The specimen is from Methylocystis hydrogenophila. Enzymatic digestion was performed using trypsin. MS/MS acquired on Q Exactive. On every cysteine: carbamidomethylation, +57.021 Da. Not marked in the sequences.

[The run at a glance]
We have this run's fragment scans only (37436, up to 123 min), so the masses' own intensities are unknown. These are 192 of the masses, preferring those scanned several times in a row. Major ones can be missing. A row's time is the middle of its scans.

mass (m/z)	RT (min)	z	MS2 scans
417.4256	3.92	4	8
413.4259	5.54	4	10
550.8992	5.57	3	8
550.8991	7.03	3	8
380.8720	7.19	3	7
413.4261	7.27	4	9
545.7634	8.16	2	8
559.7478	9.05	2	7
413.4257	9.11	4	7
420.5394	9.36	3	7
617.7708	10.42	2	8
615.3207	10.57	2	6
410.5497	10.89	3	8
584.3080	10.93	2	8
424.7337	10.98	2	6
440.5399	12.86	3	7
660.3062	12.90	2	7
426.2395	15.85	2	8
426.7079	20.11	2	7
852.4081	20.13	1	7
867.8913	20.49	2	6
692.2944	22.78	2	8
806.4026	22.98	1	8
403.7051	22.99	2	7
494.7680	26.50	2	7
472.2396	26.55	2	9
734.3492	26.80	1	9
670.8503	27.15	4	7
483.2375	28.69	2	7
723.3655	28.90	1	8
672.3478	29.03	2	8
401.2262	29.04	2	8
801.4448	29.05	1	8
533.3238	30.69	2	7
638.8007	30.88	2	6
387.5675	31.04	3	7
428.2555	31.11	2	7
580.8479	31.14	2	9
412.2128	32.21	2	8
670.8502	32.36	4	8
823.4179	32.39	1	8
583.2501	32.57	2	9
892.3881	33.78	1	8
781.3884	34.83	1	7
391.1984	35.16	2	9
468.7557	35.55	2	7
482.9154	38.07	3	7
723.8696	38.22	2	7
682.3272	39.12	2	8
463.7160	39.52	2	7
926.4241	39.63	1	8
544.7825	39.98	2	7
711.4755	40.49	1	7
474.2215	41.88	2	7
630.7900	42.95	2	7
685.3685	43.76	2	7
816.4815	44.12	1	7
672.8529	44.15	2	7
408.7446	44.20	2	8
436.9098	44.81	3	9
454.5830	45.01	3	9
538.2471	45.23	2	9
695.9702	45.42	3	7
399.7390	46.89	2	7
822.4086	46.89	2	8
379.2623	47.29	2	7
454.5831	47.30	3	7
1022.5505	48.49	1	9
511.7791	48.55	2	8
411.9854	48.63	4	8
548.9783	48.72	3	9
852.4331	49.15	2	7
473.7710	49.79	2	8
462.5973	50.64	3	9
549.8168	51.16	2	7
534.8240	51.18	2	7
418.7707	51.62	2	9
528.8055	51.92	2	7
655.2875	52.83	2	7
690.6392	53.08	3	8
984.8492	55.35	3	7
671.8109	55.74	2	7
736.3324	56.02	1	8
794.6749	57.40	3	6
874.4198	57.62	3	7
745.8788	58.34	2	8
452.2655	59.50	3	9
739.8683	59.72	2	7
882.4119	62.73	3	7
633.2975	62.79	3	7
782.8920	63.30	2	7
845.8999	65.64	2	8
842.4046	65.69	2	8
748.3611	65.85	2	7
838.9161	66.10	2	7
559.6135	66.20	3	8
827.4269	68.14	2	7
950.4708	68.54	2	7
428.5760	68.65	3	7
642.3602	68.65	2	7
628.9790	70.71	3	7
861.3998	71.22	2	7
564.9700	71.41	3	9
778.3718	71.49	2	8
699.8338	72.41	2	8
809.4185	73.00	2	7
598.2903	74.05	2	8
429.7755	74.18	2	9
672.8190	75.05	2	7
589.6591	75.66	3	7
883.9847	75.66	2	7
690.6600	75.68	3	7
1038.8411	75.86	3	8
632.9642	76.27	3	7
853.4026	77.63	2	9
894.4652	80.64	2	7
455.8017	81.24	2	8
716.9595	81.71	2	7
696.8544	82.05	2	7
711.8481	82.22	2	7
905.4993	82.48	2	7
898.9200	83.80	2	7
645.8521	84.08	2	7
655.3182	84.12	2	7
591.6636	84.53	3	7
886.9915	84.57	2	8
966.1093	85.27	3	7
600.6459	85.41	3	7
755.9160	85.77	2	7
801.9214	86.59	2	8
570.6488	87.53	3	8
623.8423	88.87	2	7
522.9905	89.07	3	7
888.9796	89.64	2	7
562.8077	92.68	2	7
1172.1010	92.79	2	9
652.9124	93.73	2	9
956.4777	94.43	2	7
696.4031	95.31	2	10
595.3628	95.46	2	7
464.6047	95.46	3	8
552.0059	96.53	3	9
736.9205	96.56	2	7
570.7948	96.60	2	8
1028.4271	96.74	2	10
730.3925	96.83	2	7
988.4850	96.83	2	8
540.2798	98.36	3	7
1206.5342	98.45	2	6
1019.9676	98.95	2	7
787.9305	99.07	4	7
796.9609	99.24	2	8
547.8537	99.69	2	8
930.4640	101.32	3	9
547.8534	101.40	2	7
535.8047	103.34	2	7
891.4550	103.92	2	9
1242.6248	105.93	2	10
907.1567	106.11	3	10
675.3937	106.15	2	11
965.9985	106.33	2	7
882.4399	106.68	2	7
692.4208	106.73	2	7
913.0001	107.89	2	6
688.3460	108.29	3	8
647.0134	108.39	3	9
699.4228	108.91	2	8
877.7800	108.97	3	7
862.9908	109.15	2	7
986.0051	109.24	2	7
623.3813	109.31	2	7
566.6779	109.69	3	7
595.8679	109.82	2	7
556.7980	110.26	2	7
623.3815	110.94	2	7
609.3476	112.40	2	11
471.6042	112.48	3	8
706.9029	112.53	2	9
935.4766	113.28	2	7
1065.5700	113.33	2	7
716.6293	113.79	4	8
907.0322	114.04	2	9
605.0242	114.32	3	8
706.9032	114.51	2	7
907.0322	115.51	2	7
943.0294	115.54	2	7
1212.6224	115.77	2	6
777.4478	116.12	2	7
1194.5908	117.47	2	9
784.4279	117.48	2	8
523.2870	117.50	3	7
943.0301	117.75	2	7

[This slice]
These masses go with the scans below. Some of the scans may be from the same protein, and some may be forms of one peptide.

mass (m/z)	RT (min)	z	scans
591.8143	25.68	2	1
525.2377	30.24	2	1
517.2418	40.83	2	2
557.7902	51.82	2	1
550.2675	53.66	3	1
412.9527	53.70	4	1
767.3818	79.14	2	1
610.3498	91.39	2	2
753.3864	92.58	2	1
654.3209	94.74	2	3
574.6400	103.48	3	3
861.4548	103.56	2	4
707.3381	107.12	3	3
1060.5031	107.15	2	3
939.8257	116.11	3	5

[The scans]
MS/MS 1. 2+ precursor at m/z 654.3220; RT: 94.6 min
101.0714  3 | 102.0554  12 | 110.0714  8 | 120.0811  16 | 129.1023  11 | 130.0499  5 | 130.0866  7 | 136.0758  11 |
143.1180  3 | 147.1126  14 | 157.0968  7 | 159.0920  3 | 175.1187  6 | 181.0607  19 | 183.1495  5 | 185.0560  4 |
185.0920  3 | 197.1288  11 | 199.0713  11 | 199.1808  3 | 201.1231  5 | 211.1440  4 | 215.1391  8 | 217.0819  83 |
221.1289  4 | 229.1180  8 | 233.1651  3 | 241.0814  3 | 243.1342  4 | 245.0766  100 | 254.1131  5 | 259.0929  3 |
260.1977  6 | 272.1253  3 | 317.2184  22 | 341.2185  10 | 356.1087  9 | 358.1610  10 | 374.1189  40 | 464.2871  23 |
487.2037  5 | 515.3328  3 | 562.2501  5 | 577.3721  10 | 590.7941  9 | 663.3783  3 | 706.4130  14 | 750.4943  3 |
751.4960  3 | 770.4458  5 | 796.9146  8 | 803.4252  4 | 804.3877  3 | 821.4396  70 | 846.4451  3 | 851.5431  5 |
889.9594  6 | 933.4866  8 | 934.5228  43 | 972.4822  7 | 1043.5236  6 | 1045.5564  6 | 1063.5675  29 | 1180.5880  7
ID: DEEIDELFGLK
Chance of being right: 0.99
From: Response regulator transcription factor (F7D13_11280, A0ABX6EIG6, Methylocystis rosea)
Fragment assignments: 147.1126: y1, 260.1977: y2, 317.2184: y3, 464.2871: y4, 577.3721: y5, 706.4130: y6, 821.4396: y7, 934.5228: y8, 1063.5675: y9, 245.0766: b2, 374.1189: b3, 487.2037: b4, 129.1023: y1-18, 130.0866: y1-17, 803.4252: y7-18, 1045.5564: y9-18, 356.1087: b3-18, 217.0819: a2, 201.1231: int. ID-28, 215.1391: int. EI-28, 229.1180: int. ID, 241.0814: int. EE-18, 243.1342: int. EI, 259.0929: int. EE, 358.1610: int. EID, 102.0554: imm(E), 120.0811: imm(F)

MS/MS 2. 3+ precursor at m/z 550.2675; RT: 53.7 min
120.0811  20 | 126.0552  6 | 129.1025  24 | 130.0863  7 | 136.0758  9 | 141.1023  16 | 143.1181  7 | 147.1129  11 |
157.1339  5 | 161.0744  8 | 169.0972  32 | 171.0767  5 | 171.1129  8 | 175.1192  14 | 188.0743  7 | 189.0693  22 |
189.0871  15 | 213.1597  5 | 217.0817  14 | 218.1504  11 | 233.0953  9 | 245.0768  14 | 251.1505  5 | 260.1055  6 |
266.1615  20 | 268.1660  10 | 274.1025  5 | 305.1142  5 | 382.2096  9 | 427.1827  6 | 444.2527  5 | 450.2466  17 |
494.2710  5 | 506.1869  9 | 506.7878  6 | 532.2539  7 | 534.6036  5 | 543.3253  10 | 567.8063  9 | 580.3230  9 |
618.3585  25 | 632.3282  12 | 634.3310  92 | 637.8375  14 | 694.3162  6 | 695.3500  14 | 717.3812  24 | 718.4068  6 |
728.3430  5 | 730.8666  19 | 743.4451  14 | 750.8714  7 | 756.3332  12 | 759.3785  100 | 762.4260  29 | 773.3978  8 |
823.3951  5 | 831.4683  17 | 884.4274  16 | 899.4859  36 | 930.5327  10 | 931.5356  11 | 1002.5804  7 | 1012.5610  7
ID: MGADDFIHKPFSQR
Chance of being right: 0.99
From: Response regulator transcription factor (F7D13_11280, A0ABX6EIG6, Methylocystis rosea)
Fragment assignments: 175.1192: y1, 634.3310: y5, 762.4260: y6, 899.4859: y7, 450.2466: y7^2, 1012.5610: y8, 506.7878: y8^2, 580.3230: y9^2, 637.8375: y10^2, 695.3500: y11^2, 730.8666: y12^2, 759.3785: y13^2, 189.0693: b2, 260.1055: b3, 750.8714: y13-17^2, 161.0744: a2, 251.1505: int. IH, 266.1615: int. HK, 120.0811: imm(F)

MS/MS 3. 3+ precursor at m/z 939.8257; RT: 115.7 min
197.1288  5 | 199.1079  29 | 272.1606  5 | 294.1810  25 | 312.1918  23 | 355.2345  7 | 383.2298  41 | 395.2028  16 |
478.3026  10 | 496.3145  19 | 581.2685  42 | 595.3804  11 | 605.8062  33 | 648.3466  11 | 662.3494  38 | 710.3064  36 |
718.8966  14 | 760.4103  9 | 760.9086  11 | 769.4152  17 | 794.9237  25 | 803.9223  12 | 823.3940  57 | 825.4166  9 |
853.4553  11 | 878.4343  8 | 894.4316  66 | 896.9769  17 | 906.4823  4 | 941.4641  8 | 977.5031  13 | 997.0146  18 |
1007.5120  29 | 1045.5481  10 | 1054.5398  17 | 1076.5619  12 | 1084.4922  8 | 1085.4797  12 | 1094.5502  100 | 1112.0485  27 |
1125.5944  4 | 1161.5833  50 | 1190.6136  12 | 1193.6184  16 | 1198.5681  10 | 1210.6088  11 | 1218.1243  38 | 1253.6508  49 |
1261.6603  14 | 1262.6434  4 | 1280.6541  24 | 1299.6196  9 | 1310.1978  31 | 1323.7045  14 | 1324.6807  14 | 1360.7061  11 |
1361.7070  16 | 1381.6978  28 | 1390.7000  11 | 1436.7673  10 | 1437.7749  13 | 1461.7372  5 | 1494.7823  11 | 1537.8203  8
ID: PTIALVDDDRNILTSVSIALEGEGYR
Chance of being right: 0.99
From: Response regulator transcription factor (F7D13_11280, A0ABX6EIG6, Methylocystis rosea)
Fragment assignments: 395.2028: y3, 581.2685: y5, 710.3064: y6, 823.3940: y7, 894.4316: y8, 1007.5120: y9, 1094.5502: y10, 1193.6184: y11, 1280.6541: y12, 1381.6978: y13, 1494.7823: y14, 997.0146: y18^2, 1054.5398: y19^2, 1112.0485: y20^2, 1161.5833: y21^2, 1218.1243: y22^2, 1253.6508: y23^2, 1310.1978: y24^2, 1360.7061: y25^2, 199.1079: b2, 312.1918: b3, 383.2298: b4, 496.3145: b5, 595.3804: b6, 1210.6088: b11, 605.8062: b11^2, 1323.7045: b12, 662.3494: b12^2, 1436.7673: b13, 718.8966: b13^2, 1537.8203: b14, 769.4152: b14^2, 1262.6434: y12-18, 294.1810: b3-18, 478.3026: b5-18, 760.4103: b14-18^2, 760.9086: b14-17^2, 803.9223: b15-18^2, 853.4553: b16-18^2, 896.9769: b17-18^2, 355.2345: a4, 272.1606: int. SIA, 1437.7749: b13+i

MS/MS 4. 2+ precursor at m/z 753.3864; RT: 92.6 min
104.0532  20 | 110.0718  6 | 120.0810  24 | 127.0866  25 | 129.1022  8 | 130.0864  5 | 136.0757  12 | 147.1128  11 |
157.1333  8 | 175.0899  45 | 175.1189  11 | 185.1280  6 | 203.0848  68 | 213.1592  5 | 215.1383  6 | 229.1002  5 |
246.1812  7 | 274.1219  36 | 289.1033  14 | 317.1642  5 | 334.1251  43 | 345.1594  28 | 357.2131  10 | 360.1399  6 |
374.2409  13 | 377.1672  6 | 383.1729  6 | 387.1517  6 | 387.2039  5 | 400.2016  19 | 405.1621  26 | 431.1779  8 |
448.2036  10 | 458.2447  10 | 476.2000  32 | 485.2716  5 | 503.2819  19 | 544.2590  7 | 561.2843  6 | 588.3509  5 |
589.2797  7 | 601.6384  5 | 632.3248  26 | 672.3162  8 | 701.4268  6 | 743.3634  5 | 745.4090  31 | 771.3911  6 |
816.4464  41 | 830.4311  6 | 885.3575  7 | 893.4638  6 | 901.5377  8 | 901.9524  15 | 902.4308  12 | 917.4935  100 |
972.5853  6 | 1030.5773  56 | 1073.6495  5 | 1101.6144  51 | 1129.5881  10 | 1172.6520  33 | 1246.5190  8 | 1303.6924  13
ID: AMMAAITALEEQVK
Chance of being right: 0.99
From: Uncharacterized protein (F7D13_15980, A0ABX6EL35, Methylocystis rosea)
Fragment assignments: 147.1128: y1, 246.1812: y2, 374.2409: y3, 503.2819: y4, 632.3248: y5, 745.4090: y6, 816.4464: y7, 917.4935: y8, 1030.5773: y9, 1101.6144: y10, 1172.6520: y11, 1303.6924: y12, 203.0848: b2, 334.1251: b3, 405.1621: b4, 476.2000: b5, 589.2797: b6, 129.1022: y1-18, 130.0864: y1-17, 357.2131: y3-17, 485.2716: y4-18, 387.1517: b4-18, 672.3162: b7-18, 743.3634: b8-18, 175.0899: a2, 377.1672: a4, 448.2036: a5, 561.2843: a6, 157.1333: int. AI-28, 185.1280: int. AI, 215.1383: int. IT, 274.1219: int. MAA, 387.2039: int. MAAI, 104.0532: imm(M)

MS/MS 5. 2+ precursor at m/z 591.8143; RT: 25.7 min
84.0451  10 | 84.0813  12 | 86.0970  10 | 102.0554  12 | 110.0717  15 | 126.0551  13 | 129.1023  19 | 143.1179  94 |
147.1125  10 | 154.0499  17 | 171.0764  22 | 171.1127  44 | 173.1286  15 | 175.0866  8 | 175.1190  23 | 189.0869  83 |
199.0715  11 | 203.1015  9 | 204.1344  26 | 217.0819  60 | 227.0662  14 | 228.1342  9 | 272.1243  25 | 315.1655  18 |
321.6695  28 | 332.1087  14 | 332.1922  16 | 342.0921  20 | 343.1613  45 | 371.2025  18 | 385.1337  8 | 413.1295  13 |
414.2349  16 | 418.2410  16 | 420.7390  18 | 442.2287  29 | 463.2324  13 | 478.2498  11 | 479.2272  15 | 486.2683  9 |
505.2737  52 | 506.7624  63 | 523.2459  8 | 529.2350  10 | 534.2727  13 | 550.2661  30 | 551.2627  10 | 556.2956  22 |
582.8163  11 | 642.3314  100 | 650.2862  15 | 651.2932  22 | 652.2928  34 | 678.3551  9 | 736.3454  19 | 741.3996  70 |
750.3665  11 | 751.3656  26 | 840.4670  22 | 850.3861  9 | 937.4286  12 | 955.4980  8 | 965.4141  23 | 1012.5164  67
ID: AVGDVVHSGSVR
Chance of being right: 0.99
From: Uncharacterized protein (F7D13_15980, A0ABX6EL35, Methylocystis rosea)
Fragment assignments: 175.1190: y1, 418.2410: y4, 505.2737: y5, 642.3314: y6, 321.6695: y6^2, 741.3996: y7, 371.2025: y7^2, 840.4670: y8, 420.7390: y8^2, 955.4980: y9, 478.2498: y9^2, 1012.5164: y10, 506.7624: y10^2, 556.2956: y11^2, 171.1127: b2, 228.1342: b3, 343.1613: b4, 442.2287: b5, 678.3551: b7, 143.1179: a2, 315.1655: a4, 414.2349: a5, 272.1243: int. VGD, 110.0717: imm(H)
Looks chimeric with: SEDNWAM[+15.9949]QGK/2 at m/z 591.25, with 147.1125: y1, 204.1344: y2, 217.0819: b2, 332.1087: b3, 332.1922: y3, 479.2272: y4, 550.2661: y5, 736.3454: y6, 850.3861: y7, 965.4141: y8

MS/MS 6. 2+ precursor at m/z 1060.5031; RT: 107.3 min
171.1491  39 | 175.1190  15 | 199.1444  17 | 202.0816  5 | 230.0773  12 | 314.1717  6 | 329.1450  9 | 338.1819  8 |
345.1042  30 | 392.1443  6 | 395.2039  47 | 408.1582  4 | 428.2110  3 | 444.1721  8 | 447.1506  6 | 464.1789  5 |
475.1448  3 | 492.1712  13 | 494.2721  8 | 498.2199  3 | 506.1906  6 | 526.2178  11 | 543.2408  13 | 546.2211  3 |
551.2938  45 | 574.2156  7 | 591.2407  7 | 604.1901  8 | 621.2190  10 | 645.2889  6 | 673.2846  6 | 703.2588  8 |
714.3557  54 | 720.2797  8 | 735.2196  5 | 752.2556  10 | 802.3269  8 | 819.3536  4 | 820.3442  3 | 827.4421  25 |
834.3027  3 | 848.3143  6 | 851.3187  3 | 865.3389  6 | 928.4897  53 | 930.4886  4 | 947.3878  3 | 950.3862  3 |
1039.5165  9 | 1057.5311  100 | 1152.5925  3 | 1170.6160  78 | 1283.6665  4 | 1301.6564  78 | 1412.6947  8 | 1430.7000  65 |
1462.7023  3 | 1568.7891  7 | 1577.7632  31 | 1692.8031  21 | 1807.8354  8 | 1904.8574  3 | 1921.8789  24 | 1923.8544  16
ID: VVDNDFEMIETLYGVGYR
Chance of being right: 0.99
From: Response regulator transcription factor (F7D13_11280, A0ABX6EIG6, Methylocystis rosea)
Fragment assignments: 175.1190: y1, 338.1819: y2, 395.2039: y3, 494.2721: y4, 551.2938: y5, 714.3557: y6, 827.4421: y7, 928.4897: y8, 1057.5311: y9, 1170.6160: y10, 1301.6564: y11, 1430.7000: y12, 1577.7632: y13, 1692.8031: y14, 1921.8789: y16, 199.1444: b2, 314.1717: b3, 428.2110: b4, 543.2408: b5, 819.3536: b7, 950.3862: b8, 1039.5165: y9-18, 1412.6947: y12-18, 526.2178: b5-17, 673.2846: b6-17, 802.3269: b7-17, 171.1491: a2, 202.0816: int. DN-28, 230.0773: int. DN, 329.1450: int. VDN, 345.1042: int. DND, 392.1443: int. DFE, 408.1582: int. FEM, 444.1721: int. VDND, 492.1712: int. DNDF, 506.1906: int. NDFE

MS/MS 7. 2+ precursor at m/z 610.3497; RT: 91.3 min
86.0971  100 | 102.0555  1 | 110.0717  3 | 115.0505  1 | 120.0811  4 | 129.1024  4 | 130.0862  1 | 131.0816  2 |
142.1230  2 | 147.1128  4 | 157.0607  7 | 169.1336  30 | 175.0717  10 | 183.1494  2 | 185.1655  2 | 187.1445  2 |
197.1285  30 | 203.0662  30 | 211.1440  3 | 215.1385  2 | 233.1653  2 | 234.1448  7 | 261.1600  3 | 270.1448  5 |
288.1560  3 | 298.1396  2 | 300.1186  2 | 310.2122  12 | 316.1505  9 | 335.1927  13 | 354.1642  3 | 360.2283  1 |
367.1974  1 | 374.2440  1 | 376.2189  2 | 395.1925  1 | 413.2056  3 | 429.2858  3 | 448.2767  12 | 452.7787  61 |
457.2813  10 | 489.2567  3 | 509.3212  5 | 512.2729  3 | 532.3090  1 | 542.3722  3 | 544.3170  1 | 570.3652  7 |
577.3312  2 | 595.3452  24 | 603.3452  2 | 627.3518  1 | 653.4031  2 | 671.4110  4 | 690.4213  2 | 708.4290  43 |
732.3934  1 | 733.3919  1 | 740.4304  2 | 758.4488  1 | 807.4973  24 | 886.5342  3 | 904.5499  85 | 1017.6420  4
ID: SDLPVIFLTSK
Chance of being right: 0.99
From: Response regulator transcription factor (F7D13_11280, A0ABX6EIG6, Methylocystis rosea)
Fragment assignments: 147.1128: y1, 234.1448: y2, 335.1927: y3, 448.2767: y4, 595.3452: y5, 708.4290: y6, 807.4973: y7, 904.5499: y8, 452.7787: y8^2, 1017.6420: y9, 509.3212: y9^2, 203.0662: b2, 316.1505: b3, 413.2056: b4, 512.2729: b5, 129.1024: y1-18, 130.0862: y1-17, 577.3312: y5-18, 690.4213: y6-18, 886.5342: y8-18, 298.1396: b3-18, 395.1925: b4-18, 175.0717: a2, 288.1560: a3, 169.1336: int. PV-28, 183.1494: int. LP-28, 197.1285: int. PV, 211.1440: int. LP, 233.1653: int. IF-28, 261.1600: int. IF, 310.2122: int. LPV, 360.2283: int. VIF, 374.2440: int. IFL, 457.2813: int. PVIF, 570.3652: int. PVIFL, 671.4110: int. PVIFLT, 86.0971: imm(L/I), 120.0811: imm(F)
Looks chimeric with: LTPLHVATFIEAGVTGAK/3 at m/z 609.01, with 215.1385: b2, 376.2189: y4, 532.3090: y6, 603.3452: y7, 732.3934: y8

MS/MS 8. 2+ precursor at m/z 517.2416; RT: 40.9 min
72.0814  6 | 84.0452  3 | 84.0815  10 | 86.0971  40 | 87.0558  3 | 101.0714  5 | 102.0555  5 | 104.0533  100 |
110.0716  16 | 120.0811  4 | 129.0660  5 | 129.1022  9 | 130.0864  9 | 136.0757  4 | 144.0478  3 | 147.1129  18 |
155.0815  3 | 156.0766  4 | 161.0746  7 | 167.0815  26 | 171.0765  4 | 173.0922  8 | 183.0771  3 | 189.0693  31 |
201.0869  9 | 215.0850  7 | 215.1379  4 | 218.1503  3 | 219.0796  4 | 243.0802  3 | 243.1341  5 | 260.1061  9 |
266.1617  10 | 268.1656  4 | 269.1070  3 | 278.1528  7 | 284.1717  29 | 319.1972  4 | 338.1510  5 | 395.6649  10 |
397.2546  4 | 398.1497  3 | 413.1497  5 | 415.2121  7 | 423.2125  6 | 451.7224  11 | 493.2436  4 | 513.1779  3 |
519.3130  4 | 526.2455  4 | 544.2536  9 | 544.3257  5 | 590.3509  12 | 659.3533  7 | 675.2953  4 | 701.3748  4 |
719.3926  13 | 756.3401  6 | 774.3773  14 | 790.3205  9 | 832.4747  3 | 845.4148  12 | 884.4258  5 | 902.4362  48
Compared with scan 2, the neutral mass is about 615.31 Da lighter. The peaks in common include scan 2's b2 and b3. Moved by the same mass, divided by the ion's charge: scan 2's y6 to 147.1129 (y1 here), y7 to 284.1717 (y2 here), y8 to 397.2546 (y3 here), y12^2 to 423.2125 (y7^2 here), y13^2 to 451.7224 (y8^2 here).
ID: MGADDFIHK
Chance of being right: 0.99
From: Response regulator transcription factor (F7D13_11280, A0ABX6EIG6, Methylocystis rosea)
Fragment assignments: 147.1129: y1, 284.1717: y2, 397.2546: y3, 544.3257: y4, 659.3533: y5, 774.3773: y6, 845.4148: y7, 423.2125: y7^2, 902.4362: y8, 451.7224: y8^2, 189.0693: b2, 260.1061: b3, 129.1022: y1-18, 130.0864: y1-17, 266.1617: y2-18, 884.4258: y8-18, 161.0746: a2, 101.0714: int. GA-28, 129.0660: int. GA, 84.0815: imm(K-17), 86.0971: imm(L/I), 104.0533: imm(M), 110.0716: imm(H), 120.0811: imm(F)

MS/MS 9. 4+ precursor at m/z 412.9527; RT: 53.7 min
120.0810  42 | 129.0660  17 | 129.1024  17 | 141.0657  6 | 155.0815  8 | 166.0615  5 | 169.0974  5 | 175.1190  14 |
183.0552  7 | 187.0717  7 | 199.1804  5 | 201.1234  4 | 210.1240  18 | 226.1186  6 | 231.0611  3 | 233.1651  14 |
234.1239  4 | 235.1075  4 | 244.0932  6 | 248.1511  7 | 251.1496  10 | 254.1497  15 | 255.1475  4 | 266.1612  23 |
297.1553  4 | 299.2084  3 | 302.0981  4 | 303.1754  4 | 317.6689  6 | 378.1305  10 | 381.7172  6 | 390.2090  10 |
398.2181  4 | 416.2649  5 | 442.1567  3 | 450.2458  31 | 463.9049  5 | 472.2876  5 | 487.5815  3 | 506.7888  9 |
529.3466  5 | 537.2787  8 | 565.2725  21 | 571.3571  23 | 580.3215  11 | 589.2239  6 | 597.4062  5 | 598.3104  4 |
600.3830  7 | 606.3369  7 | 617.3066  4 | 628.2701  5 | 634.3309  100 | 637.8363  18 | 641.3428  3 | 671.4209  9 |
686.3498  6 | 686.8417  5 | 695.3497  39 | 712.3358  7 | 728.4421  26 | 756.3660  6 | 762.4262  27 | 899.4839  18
Same neutral mass as scan 2, at another charge and at about the same time. Recurring here: that scan's y5, y6, y7, y7^2, y8^2, y9^2, y10^2 and y11^2.
ID: MGADDFIHKPFSQR
Chance of being right: 0.99
From: Response regulator transcription factor (F7D13_11280, A0ABX6EIG6, Methylocystis rosea)
Fragment assignments: 175.1190: y1, 303.1754: y2, 390.2090: y3, 537.2787: y4, 634.3309: y5, 317.6689: y5^2, 762.4262: y6, 381.7172: y6^2, 899.4839: y7, 450.2458: y7^2, 506.7888: y8^2, 580.3215: y9^2, 637.8363: y10^2, 695.3497: y11^2, 463.9049: y11^3, 487.5815: y12^3, 617.3066: y5-17, 686.3498: y11-18^2, 686.8417: y11-17^2, 129.0660: int. GA, 187.0717: int. AD, 231.0611: int. DD, 235.1075: int. FS, 244.0932: int. GAD, 251.1496: int. IH, 266.1612: int. HK, 302.0981: int. ADD, 378.1305: int. DDF, 398.2181: int. FIH, 120.0810: imm(F)

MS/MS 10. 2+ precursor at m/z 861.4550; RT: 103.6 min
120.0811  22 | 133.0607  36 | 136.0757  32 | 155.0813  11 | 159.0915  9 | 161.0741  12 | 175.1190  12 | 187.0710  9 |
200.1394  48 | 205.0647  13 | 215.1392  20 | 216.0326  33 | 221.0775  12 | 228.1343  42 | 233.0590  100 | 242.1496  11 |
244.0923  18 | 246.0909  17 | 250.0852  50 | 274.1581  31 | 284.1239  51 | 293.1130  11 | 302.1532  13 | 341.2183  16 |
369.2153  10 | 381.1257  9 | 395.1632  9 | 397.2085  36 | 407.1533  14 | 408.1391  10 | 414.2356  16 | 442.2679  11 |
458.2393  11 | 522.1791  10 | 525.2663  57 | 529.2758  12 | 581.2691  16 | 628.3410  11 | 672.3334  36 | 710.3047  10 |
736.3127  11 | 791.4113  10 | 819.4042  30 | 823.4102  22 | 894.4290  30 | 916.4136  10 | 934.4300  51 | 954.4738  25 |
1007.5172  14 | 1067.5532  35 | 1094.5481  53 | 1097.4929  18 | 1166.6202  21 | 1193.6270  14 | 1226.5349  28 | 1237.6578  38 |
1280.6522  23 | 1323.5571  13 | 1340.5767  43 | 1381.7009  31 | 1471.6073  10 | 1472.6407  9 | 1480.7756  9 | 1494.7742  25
Against scan 3, the neutral mass is about 1095.56 Da lighter. The peaks in common include scan 3's y6, y8, y9, y10, y11, y12, y13 and y14. Moved by the same mass: that scan's b14 to 442.2679 (b4 here).
ID: NILTSVSIALEGEGYR
Chance of being right: 0.99
From: Response regulator transcription factor (F7D13_11280, A0ABX6EIG6, Methylocystis rosea)
Fragment assignments: 175.1190: y1, 581.2691: y5, 710.3047: y6, 894.4290: y8, 1007.5172: y9, 1094.5481: y10, 1193.6270: y11, 1280.6522: y12, 1381.7009: y13, 1494.7742: y14, 228.1343: b2, 341.2183: b3, 442.2679: b4, 200.1394: a2, 244.0923: int. GEG, 407.1533: int. GEGY, 136.0757: imm(Y)

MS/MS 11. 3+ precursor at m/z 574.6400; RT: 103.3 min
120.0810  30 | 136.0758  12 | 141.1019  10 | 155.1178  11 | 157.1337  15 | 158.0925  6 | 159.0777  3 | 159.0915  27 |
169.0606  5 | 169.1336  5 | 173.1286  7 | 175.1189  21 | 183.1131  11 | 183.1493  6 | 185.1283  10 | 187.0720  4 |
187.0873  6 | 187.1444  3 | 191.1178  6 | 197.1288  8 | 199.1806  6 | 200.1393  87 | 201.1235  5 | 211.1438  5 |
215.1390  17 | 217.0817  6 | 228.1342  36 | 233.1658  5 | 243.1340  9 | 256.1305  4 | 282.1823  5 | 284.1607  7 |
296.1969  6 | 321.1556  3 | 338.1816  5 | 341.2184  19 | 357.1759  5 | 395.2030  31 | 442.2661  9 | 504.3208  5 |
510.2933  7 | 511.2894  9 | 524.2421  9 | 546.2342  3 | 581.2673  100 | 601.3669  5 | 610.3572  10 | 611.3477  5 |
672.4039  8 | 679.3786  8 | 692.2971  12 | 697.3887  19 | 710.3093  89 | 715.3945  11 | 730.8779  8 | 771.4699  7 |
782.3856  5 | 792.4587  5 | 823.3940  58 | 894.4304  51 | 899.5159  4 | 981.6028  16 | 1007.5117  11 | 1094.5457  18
Same neutral mass as scan 10, in a different charge state and at about the same time. Shared peaks include that scan's b3, b4, y1, y5, y6, y8, y9 and y10.
ID: NILTSVSIALEGEGYR
Chance of being right: 0.99
From: Response regulator transcription factor (F7D13_11280, A0ABX6EIG6, Methylocystis rosea)
Fragment assignments: 175.1189: y1, 338.1816: y2, 395.2030: y3, 524.2421: y4, 581.2673: y5, 710.3093: y6, 823.3940: y7, 894.4304: y8, 1007.5117: y9, 1094.5457: y10, 228.1342: b2, 341.2184: b3, 442.2661: b4, 715.3945: b7, 899.5159: b9, 158.0925: y1-17, 321.1556: y2-17, 692.2971: y6-18, 511.2894: b5-18, 610.3572: b6-18, 697.3887: b7-18, 200.1393: a2, 157.1337: int. IA-28, 159.0777: int. EG-28, 169.0606: int. EG-18, 173.1286: int. SI-28, 183.1131: int. SI-18, 185.1283: int. IA, 187.0720: int. EG, 187.1444: int. LT-28, 197.1288: int. LT-18, 201.1235: int. SI, 215.1390: int. LT, 243.1340: int. LE, 136.0758: imm(Y)
Looks chimeric with: AFGGAPIQPLVADVIVR/3 at m/z 575.00, with 601.3669: y5, 672.4039: y6, 771.4699: y7, 981.6028: y9

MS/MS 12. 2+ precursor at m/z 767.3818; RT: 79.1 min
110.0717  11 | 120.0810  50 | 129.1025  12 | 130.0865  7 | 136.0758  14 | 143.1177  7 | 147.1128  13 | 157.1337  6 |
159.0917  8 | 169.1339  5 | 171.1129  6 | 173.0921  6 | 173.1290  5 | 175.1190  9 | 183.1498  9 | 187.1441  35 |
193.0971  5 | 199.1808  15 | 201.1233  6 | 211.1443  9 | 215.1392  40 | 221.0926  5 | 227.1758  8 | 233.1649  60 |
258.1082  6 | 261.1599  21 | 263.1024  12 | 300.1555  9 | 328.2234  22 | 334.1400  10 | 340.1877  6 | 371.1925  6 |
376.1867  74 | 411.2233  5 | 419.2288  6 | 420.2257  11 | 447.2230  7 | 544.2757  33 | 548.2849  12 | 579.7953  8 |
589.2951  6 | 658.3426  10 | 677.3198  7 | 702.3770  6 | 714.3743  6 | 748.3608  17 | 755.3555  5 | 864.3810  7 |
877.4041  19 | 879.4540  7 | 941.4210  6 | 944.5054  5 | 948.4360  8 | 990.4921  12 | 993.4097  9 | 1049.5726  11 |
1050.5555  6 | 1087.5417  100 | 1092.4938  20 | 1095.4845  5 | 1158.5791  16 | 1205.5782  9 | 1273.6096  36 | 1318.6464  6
ID: LFDAPLEAEQSWK
Chance of being right: 0.99
From: Uncharacterized protein (F7D13_15980, A0ABX6EL35, Methylocystis rosea)
Fragment assignments: 147.1128: y1, 420.2257: y3, 548.2849: y4, 677.3198: y5, 748.3608: y6, 877.4041: y7, 990.4921: y8, 1087.5417: y9, 1158.5791: y10, 579.7953: y10^2, 1273.6096: y11, 261.1599: b2, 376.1867: b3, 447.2230: b4, 544.2757: b5, 129.1025: y1-18, 130.0865: y1-17, 233.1649: a2, 419.2288: a4, 183.1498: int. PL-28, 211.1443: int. PL, 258.1082: int. EQ, 263.1024: int. FD, 334.1400: int. FDA, 340.1877: int. PLE, 411.2233: int. APLE, 120.0810: imm(F), 159.0917: imm(W)

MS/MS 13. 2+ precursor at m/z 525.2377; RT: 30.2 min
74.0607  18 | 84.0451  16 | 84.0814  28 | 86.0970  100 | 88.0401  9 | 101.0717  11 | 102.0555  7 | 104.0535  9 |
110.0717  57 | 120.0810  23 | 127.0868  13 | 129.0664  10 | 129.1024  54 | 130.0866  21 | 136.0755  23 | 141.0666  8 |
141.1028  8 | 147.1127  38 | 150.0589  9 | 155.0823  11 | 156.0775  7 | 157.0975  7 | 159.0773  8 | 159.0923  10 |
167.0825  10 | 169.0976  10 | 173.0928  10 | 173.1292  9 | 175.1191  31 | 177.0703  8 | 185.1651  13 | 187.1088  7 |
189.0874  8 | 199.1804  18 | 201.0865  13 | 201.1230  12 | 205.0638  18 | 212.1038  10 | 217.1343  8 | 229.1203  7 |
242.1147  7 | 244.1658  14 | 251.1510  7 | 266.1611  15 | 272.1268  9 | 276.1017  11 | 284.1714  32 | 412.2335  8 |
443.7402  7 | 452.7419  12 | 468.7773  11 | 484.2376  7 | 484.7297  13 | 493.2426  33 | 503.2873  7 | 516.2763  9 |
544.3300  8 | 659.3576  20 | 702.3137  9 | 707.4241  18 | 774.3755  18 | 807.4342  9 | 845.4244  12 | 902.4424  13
Relative to scan 8, the neutral mass is about 15.99 Da heavier. The peaks in common include that scan's y1, y2, y4, y5, y6, y7 and y8. Moved by the same mass: that scan's b2 to 205.0638, b3 to 276.1017.
ID: M[+15.9949]GADDFIHK
Chance of being right: 0.99
From: Response regulator transcription factor (F7D13_11280, A0ABX6EIG6, Methylocystis rosea)
Fragment assignments: 147.1127: y1, 284.1714: y2, 544.3300: y4, 659.3576: y5, 774.3755: y6, 845.4244: y7, 902.4424: y8, 205.0638: b2, 276.1017: b3, 129.1024: y1-18, 130.0866: y1-17, 266.1611: y2-18, 141.0666: b2-64, 212.1038: b3-64, 702.3137: b7-64, 177.0703: a2, 493.2426: parent-64^2, 84.0814: imm(K-17), 86.0970: imm(L/I), 88.0401: imm(D), 104.0535: imm(M), 110.0717: imm(H), 120.0810: imm(F)

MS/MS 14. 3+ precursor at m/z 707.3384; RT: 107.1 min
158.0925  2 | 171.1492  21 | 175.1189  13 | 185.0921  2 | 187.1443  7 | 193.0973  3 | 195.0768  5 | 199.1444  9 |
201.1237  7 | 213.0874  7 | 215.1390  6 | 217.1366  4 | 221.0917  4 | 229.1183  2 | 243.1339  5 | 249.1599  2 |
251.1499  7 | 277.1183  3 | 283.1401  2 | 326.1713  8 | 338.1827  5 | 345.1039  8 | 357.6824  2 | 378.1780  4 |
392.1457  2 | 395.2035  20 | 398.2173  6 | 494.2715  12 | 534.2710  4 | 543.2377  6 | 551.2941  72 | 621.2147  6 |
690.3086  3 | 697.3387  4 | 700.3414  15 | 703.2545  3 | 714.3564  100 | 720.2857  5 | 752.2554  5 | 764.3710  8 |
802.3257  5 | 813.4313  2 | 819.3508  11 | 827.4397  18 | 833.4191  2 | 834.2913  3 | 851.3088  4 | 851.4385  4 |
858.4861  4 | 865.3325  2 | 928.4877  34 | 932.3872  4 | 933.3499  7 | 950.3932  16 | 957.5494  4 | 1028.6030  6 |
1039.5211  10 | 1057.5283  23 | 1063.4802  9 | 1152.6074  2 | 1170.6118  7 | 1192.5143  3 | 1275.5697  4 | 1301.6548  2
Same neutral mass as scan 6, at another charge and at about the same time. Shared peaks include that scan's y4, y5, y6, y7, y8, y9, y10 and y11.
ID: VVDNDFEMIETLYGVGYR
Chance of being right: 0.99
From: Response regulator transcription factor (F7D13_11280, A0ABX6EIG6, Methylocystis rosea)
Fragment assignments: 175.1189: y1, 338.1827: y2, 395.2035: y3, 494.2715: y4, 551.2941: y5, 714.3564: y6, 357.6824: y6^2, 827.4397: y7, 928.4877: y8, 1057.5283: y9, 1170.6118: y10, 1301.6548: y11, 199.1444: b2, 543.2377: b5, 690.3086: b6, 819.3508: b7, 950.3932: b8, 1063.4802: b9, 1192.5143: b10, 158.0925: y1-17, 378.1780: y3-17, 534.2710: y5-17, 1039.5211: y9-18, 1152.6074: y10-18, 802.3257: b7-17, 932.3872: b8-18, 171.1492: a2, 187.1443: int. TL-28, 193.0973: int. YG-28, 215.1390: int. TL, 221.0917: int. YG, 243.1339: int. IE, 277.1183: int. FE, 345.1039: int. DND, 392.1457: int. DFE

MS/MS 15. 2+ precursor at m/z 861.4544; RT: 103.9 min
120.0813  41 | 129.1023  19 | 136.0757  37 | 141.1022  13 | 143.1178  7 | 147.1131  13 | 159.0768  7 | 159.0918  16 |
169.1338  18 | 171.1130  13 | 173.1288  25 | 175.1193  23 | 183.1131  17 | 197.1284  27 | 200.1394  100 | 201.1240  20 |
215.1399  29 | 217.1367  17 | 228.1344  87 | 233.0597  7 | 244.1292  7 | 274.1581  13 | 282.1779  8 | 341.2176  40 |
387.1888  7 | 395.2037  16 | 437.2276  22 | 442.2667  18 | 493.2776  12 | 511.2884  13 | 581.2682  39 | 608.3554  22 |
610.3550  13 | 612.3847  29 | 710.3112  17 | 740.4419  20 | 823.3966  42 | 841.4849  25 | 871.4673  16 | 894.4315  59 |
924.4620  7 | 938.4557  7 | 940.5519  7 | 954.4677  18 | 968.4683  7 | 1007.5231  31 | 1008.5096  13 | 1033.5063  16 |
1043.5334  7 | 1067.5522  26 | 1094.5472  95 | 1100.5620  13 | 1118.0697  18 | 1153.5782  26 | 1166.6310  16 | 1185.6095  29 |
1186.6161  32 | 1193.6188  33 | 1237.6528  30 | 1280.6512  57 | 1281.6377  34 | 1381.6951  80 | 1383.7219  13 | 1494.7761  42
Same precursor as scan 10 and at about the same time. Shared peaks include that scan's y6, y8, y9, y10, y11, y12, y13 and y14.
ID: NILTSVSIALEGEGYR
Chance of being right: 0.99
From: Response regulator transcription factor (F7D13_11280, A0ABX6EIG6, Methylocystis rosea)
Fragment assignments: 175.1193: y1, 395.2037: y3, 581.2682: y5, 710.3112: y6, 823.3966: y7, 894.4315: y8, 1007.5231: y9, 1094.5472: y10, 1193.6188: y11, 1280.6512: y12, 1381.6951: y13, 1494.7761: y14, 228.1344: b2, 341.2176: b3, 442.2667: b4, 511.2884: b5-18, 610.3550: b6-18, 200.1394: a2, 173.1288: int. SI-28, 183.1131: int. SI-18, 197.1284: int. LT-18, 201.1240: int. SI, 215.1399: int. LT, 136.0757: imm(Y)

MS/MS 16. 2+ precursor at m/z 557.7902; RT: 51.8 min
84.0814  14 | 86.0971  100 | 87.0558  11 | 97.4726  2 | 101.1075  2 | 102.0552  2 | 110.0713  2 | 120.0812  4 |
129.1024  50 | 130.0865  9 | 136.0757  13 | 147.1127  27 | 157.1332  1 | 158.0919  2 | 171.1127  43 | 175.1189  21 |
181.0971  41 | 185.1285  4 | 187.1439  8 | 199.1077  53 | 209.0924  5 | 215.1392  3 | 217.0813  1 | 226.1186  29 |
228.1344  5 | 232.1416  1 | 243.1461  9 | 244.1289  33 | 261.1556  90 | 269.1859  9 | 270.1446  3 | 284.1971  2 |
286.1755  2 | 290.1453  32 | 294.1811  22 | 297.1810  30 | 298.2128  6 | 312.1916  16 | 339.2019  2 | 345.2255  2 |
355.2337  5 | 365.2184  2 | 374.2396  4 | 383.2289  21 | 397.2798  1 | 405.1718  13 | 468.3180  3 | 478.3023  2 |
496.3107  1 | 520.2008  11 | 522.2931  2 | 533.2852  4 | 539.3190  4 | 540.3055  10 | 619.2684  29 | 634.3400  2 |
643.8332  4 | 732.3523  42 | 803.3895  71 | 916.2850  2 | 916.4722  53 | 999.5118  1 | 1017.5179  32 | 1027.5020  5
Against scan 3, this peptide measures about 1702.89 Da lighter. Shared peaks include scan 3's b2, b3, b4 and b5.
ID: PTIALVDDDR
Chance of being right: 0.99
From: Response regulator transcription factor (F7D13_11280, A0ABX6EIG6, Methylocystis rosea)
Fragment assignments: 175.1189: y1, 290.1453: y2, 405.1718: y3, 520.2008: y4, 619.2684: y5, 732.3523: y6, 803.3895: y7, 916.4722: y8, 1017.5179: y9, 199.1077: b2, 312.1916: b3, 383.2289: b4, 496.3107: b5, 158.0919: y1-17, 999.5118: y9-18, 181.0971: b2-18, 294.1811: b3-18, 365.2184: b4-18, 478.3023: b5-18, 171.1127: a2, 284.1971: a3, 355.2337: a4, 468.3180: a5, 157.1332: int. IA-28, 185.1285: int. IA, 187.1439: int. TI-28, 215.1392: int. TI, 286.1755: int. TIA, 298.2128: int. IAL, 397.2798: int. IALV, 86.0971: imm(L/I)

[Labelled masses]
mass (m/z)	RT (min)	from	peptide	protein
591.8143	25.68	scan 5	AVGDVVHSGSVR	Uncharacterized protein (A0ABX6EL35)
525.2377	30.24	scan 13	M[+15.9949]GADDFIHK	Response regulator transcription factor (A0ABX6EIG6)
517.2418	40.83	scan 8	MGADDFIHK	Response regulator transcription factor (A0ABX6EIG6)
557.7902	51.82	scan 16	PTIALVDDDR	Response regulator transcription factor (A0ABX6EIG6)
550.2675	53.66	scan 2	MGADDFIHKPFSQR	Response regulator transcription factor (A0ABX6EIG6)
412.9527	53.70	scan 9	MGADDFIHKPFSQR	Response regulator transcription factor (A0ABX6EIG6)
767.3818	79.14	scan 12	LFDAPLEAEQSWK	Uncharacterized protein (A0ABX6EL35)
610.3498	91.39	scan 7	SDLPVIFLTSK	Response regulator transcription factor (A0ABX6EIG6)
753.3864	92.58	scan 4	AMMAAITALEEQVK	Uncharacterized protein (A0ABX6EL35)
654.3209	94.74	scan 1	DEEIDELFGLK	Response regulator transcription factor (A0ABX6EIG6)
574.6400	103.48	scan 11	NILTSVSIALEGEGYR	Response regulator transcription factor (A0ABX6EIG6)
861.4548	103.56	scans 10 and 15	NILTSVSIALEGEGYR	Response regulator transcription factor (A0ABX6EIG6)
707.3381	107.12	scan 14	VVDNDFEMIETLYGVGYR	Response regulator transcription factor (A0ABX6EIG6)
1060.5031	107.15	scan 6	VVDNDFEMIETLYGVGYR	Response regulator transcription factor (A0ABX6EIG6)
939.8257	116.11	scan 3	PTIALVDDDRNILTSVSIALEGEGYR	Response regulator transcription factor (A0ABX6EIG6)

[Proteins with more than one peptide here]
- Scans 1, 2, 3, 6, 7, 8, 9, 10, 11, 13, 14, 15 and 16: 8 peptides of Response regulator transcription factor (F7D13_11280, A0ABX6EIG6, Methylocystis rosea). These scans cover residues 2-27, 71-106 and 211-228 of its 232 residues.
- Scans 4, 5 and 12: 3 peptides of Uncharacterized protein (F7D13_15980, A0ABX6EL35, Methylocystis rosea). These scans cover residues 162-174, 325-336 and 480-493 of its 666 residues.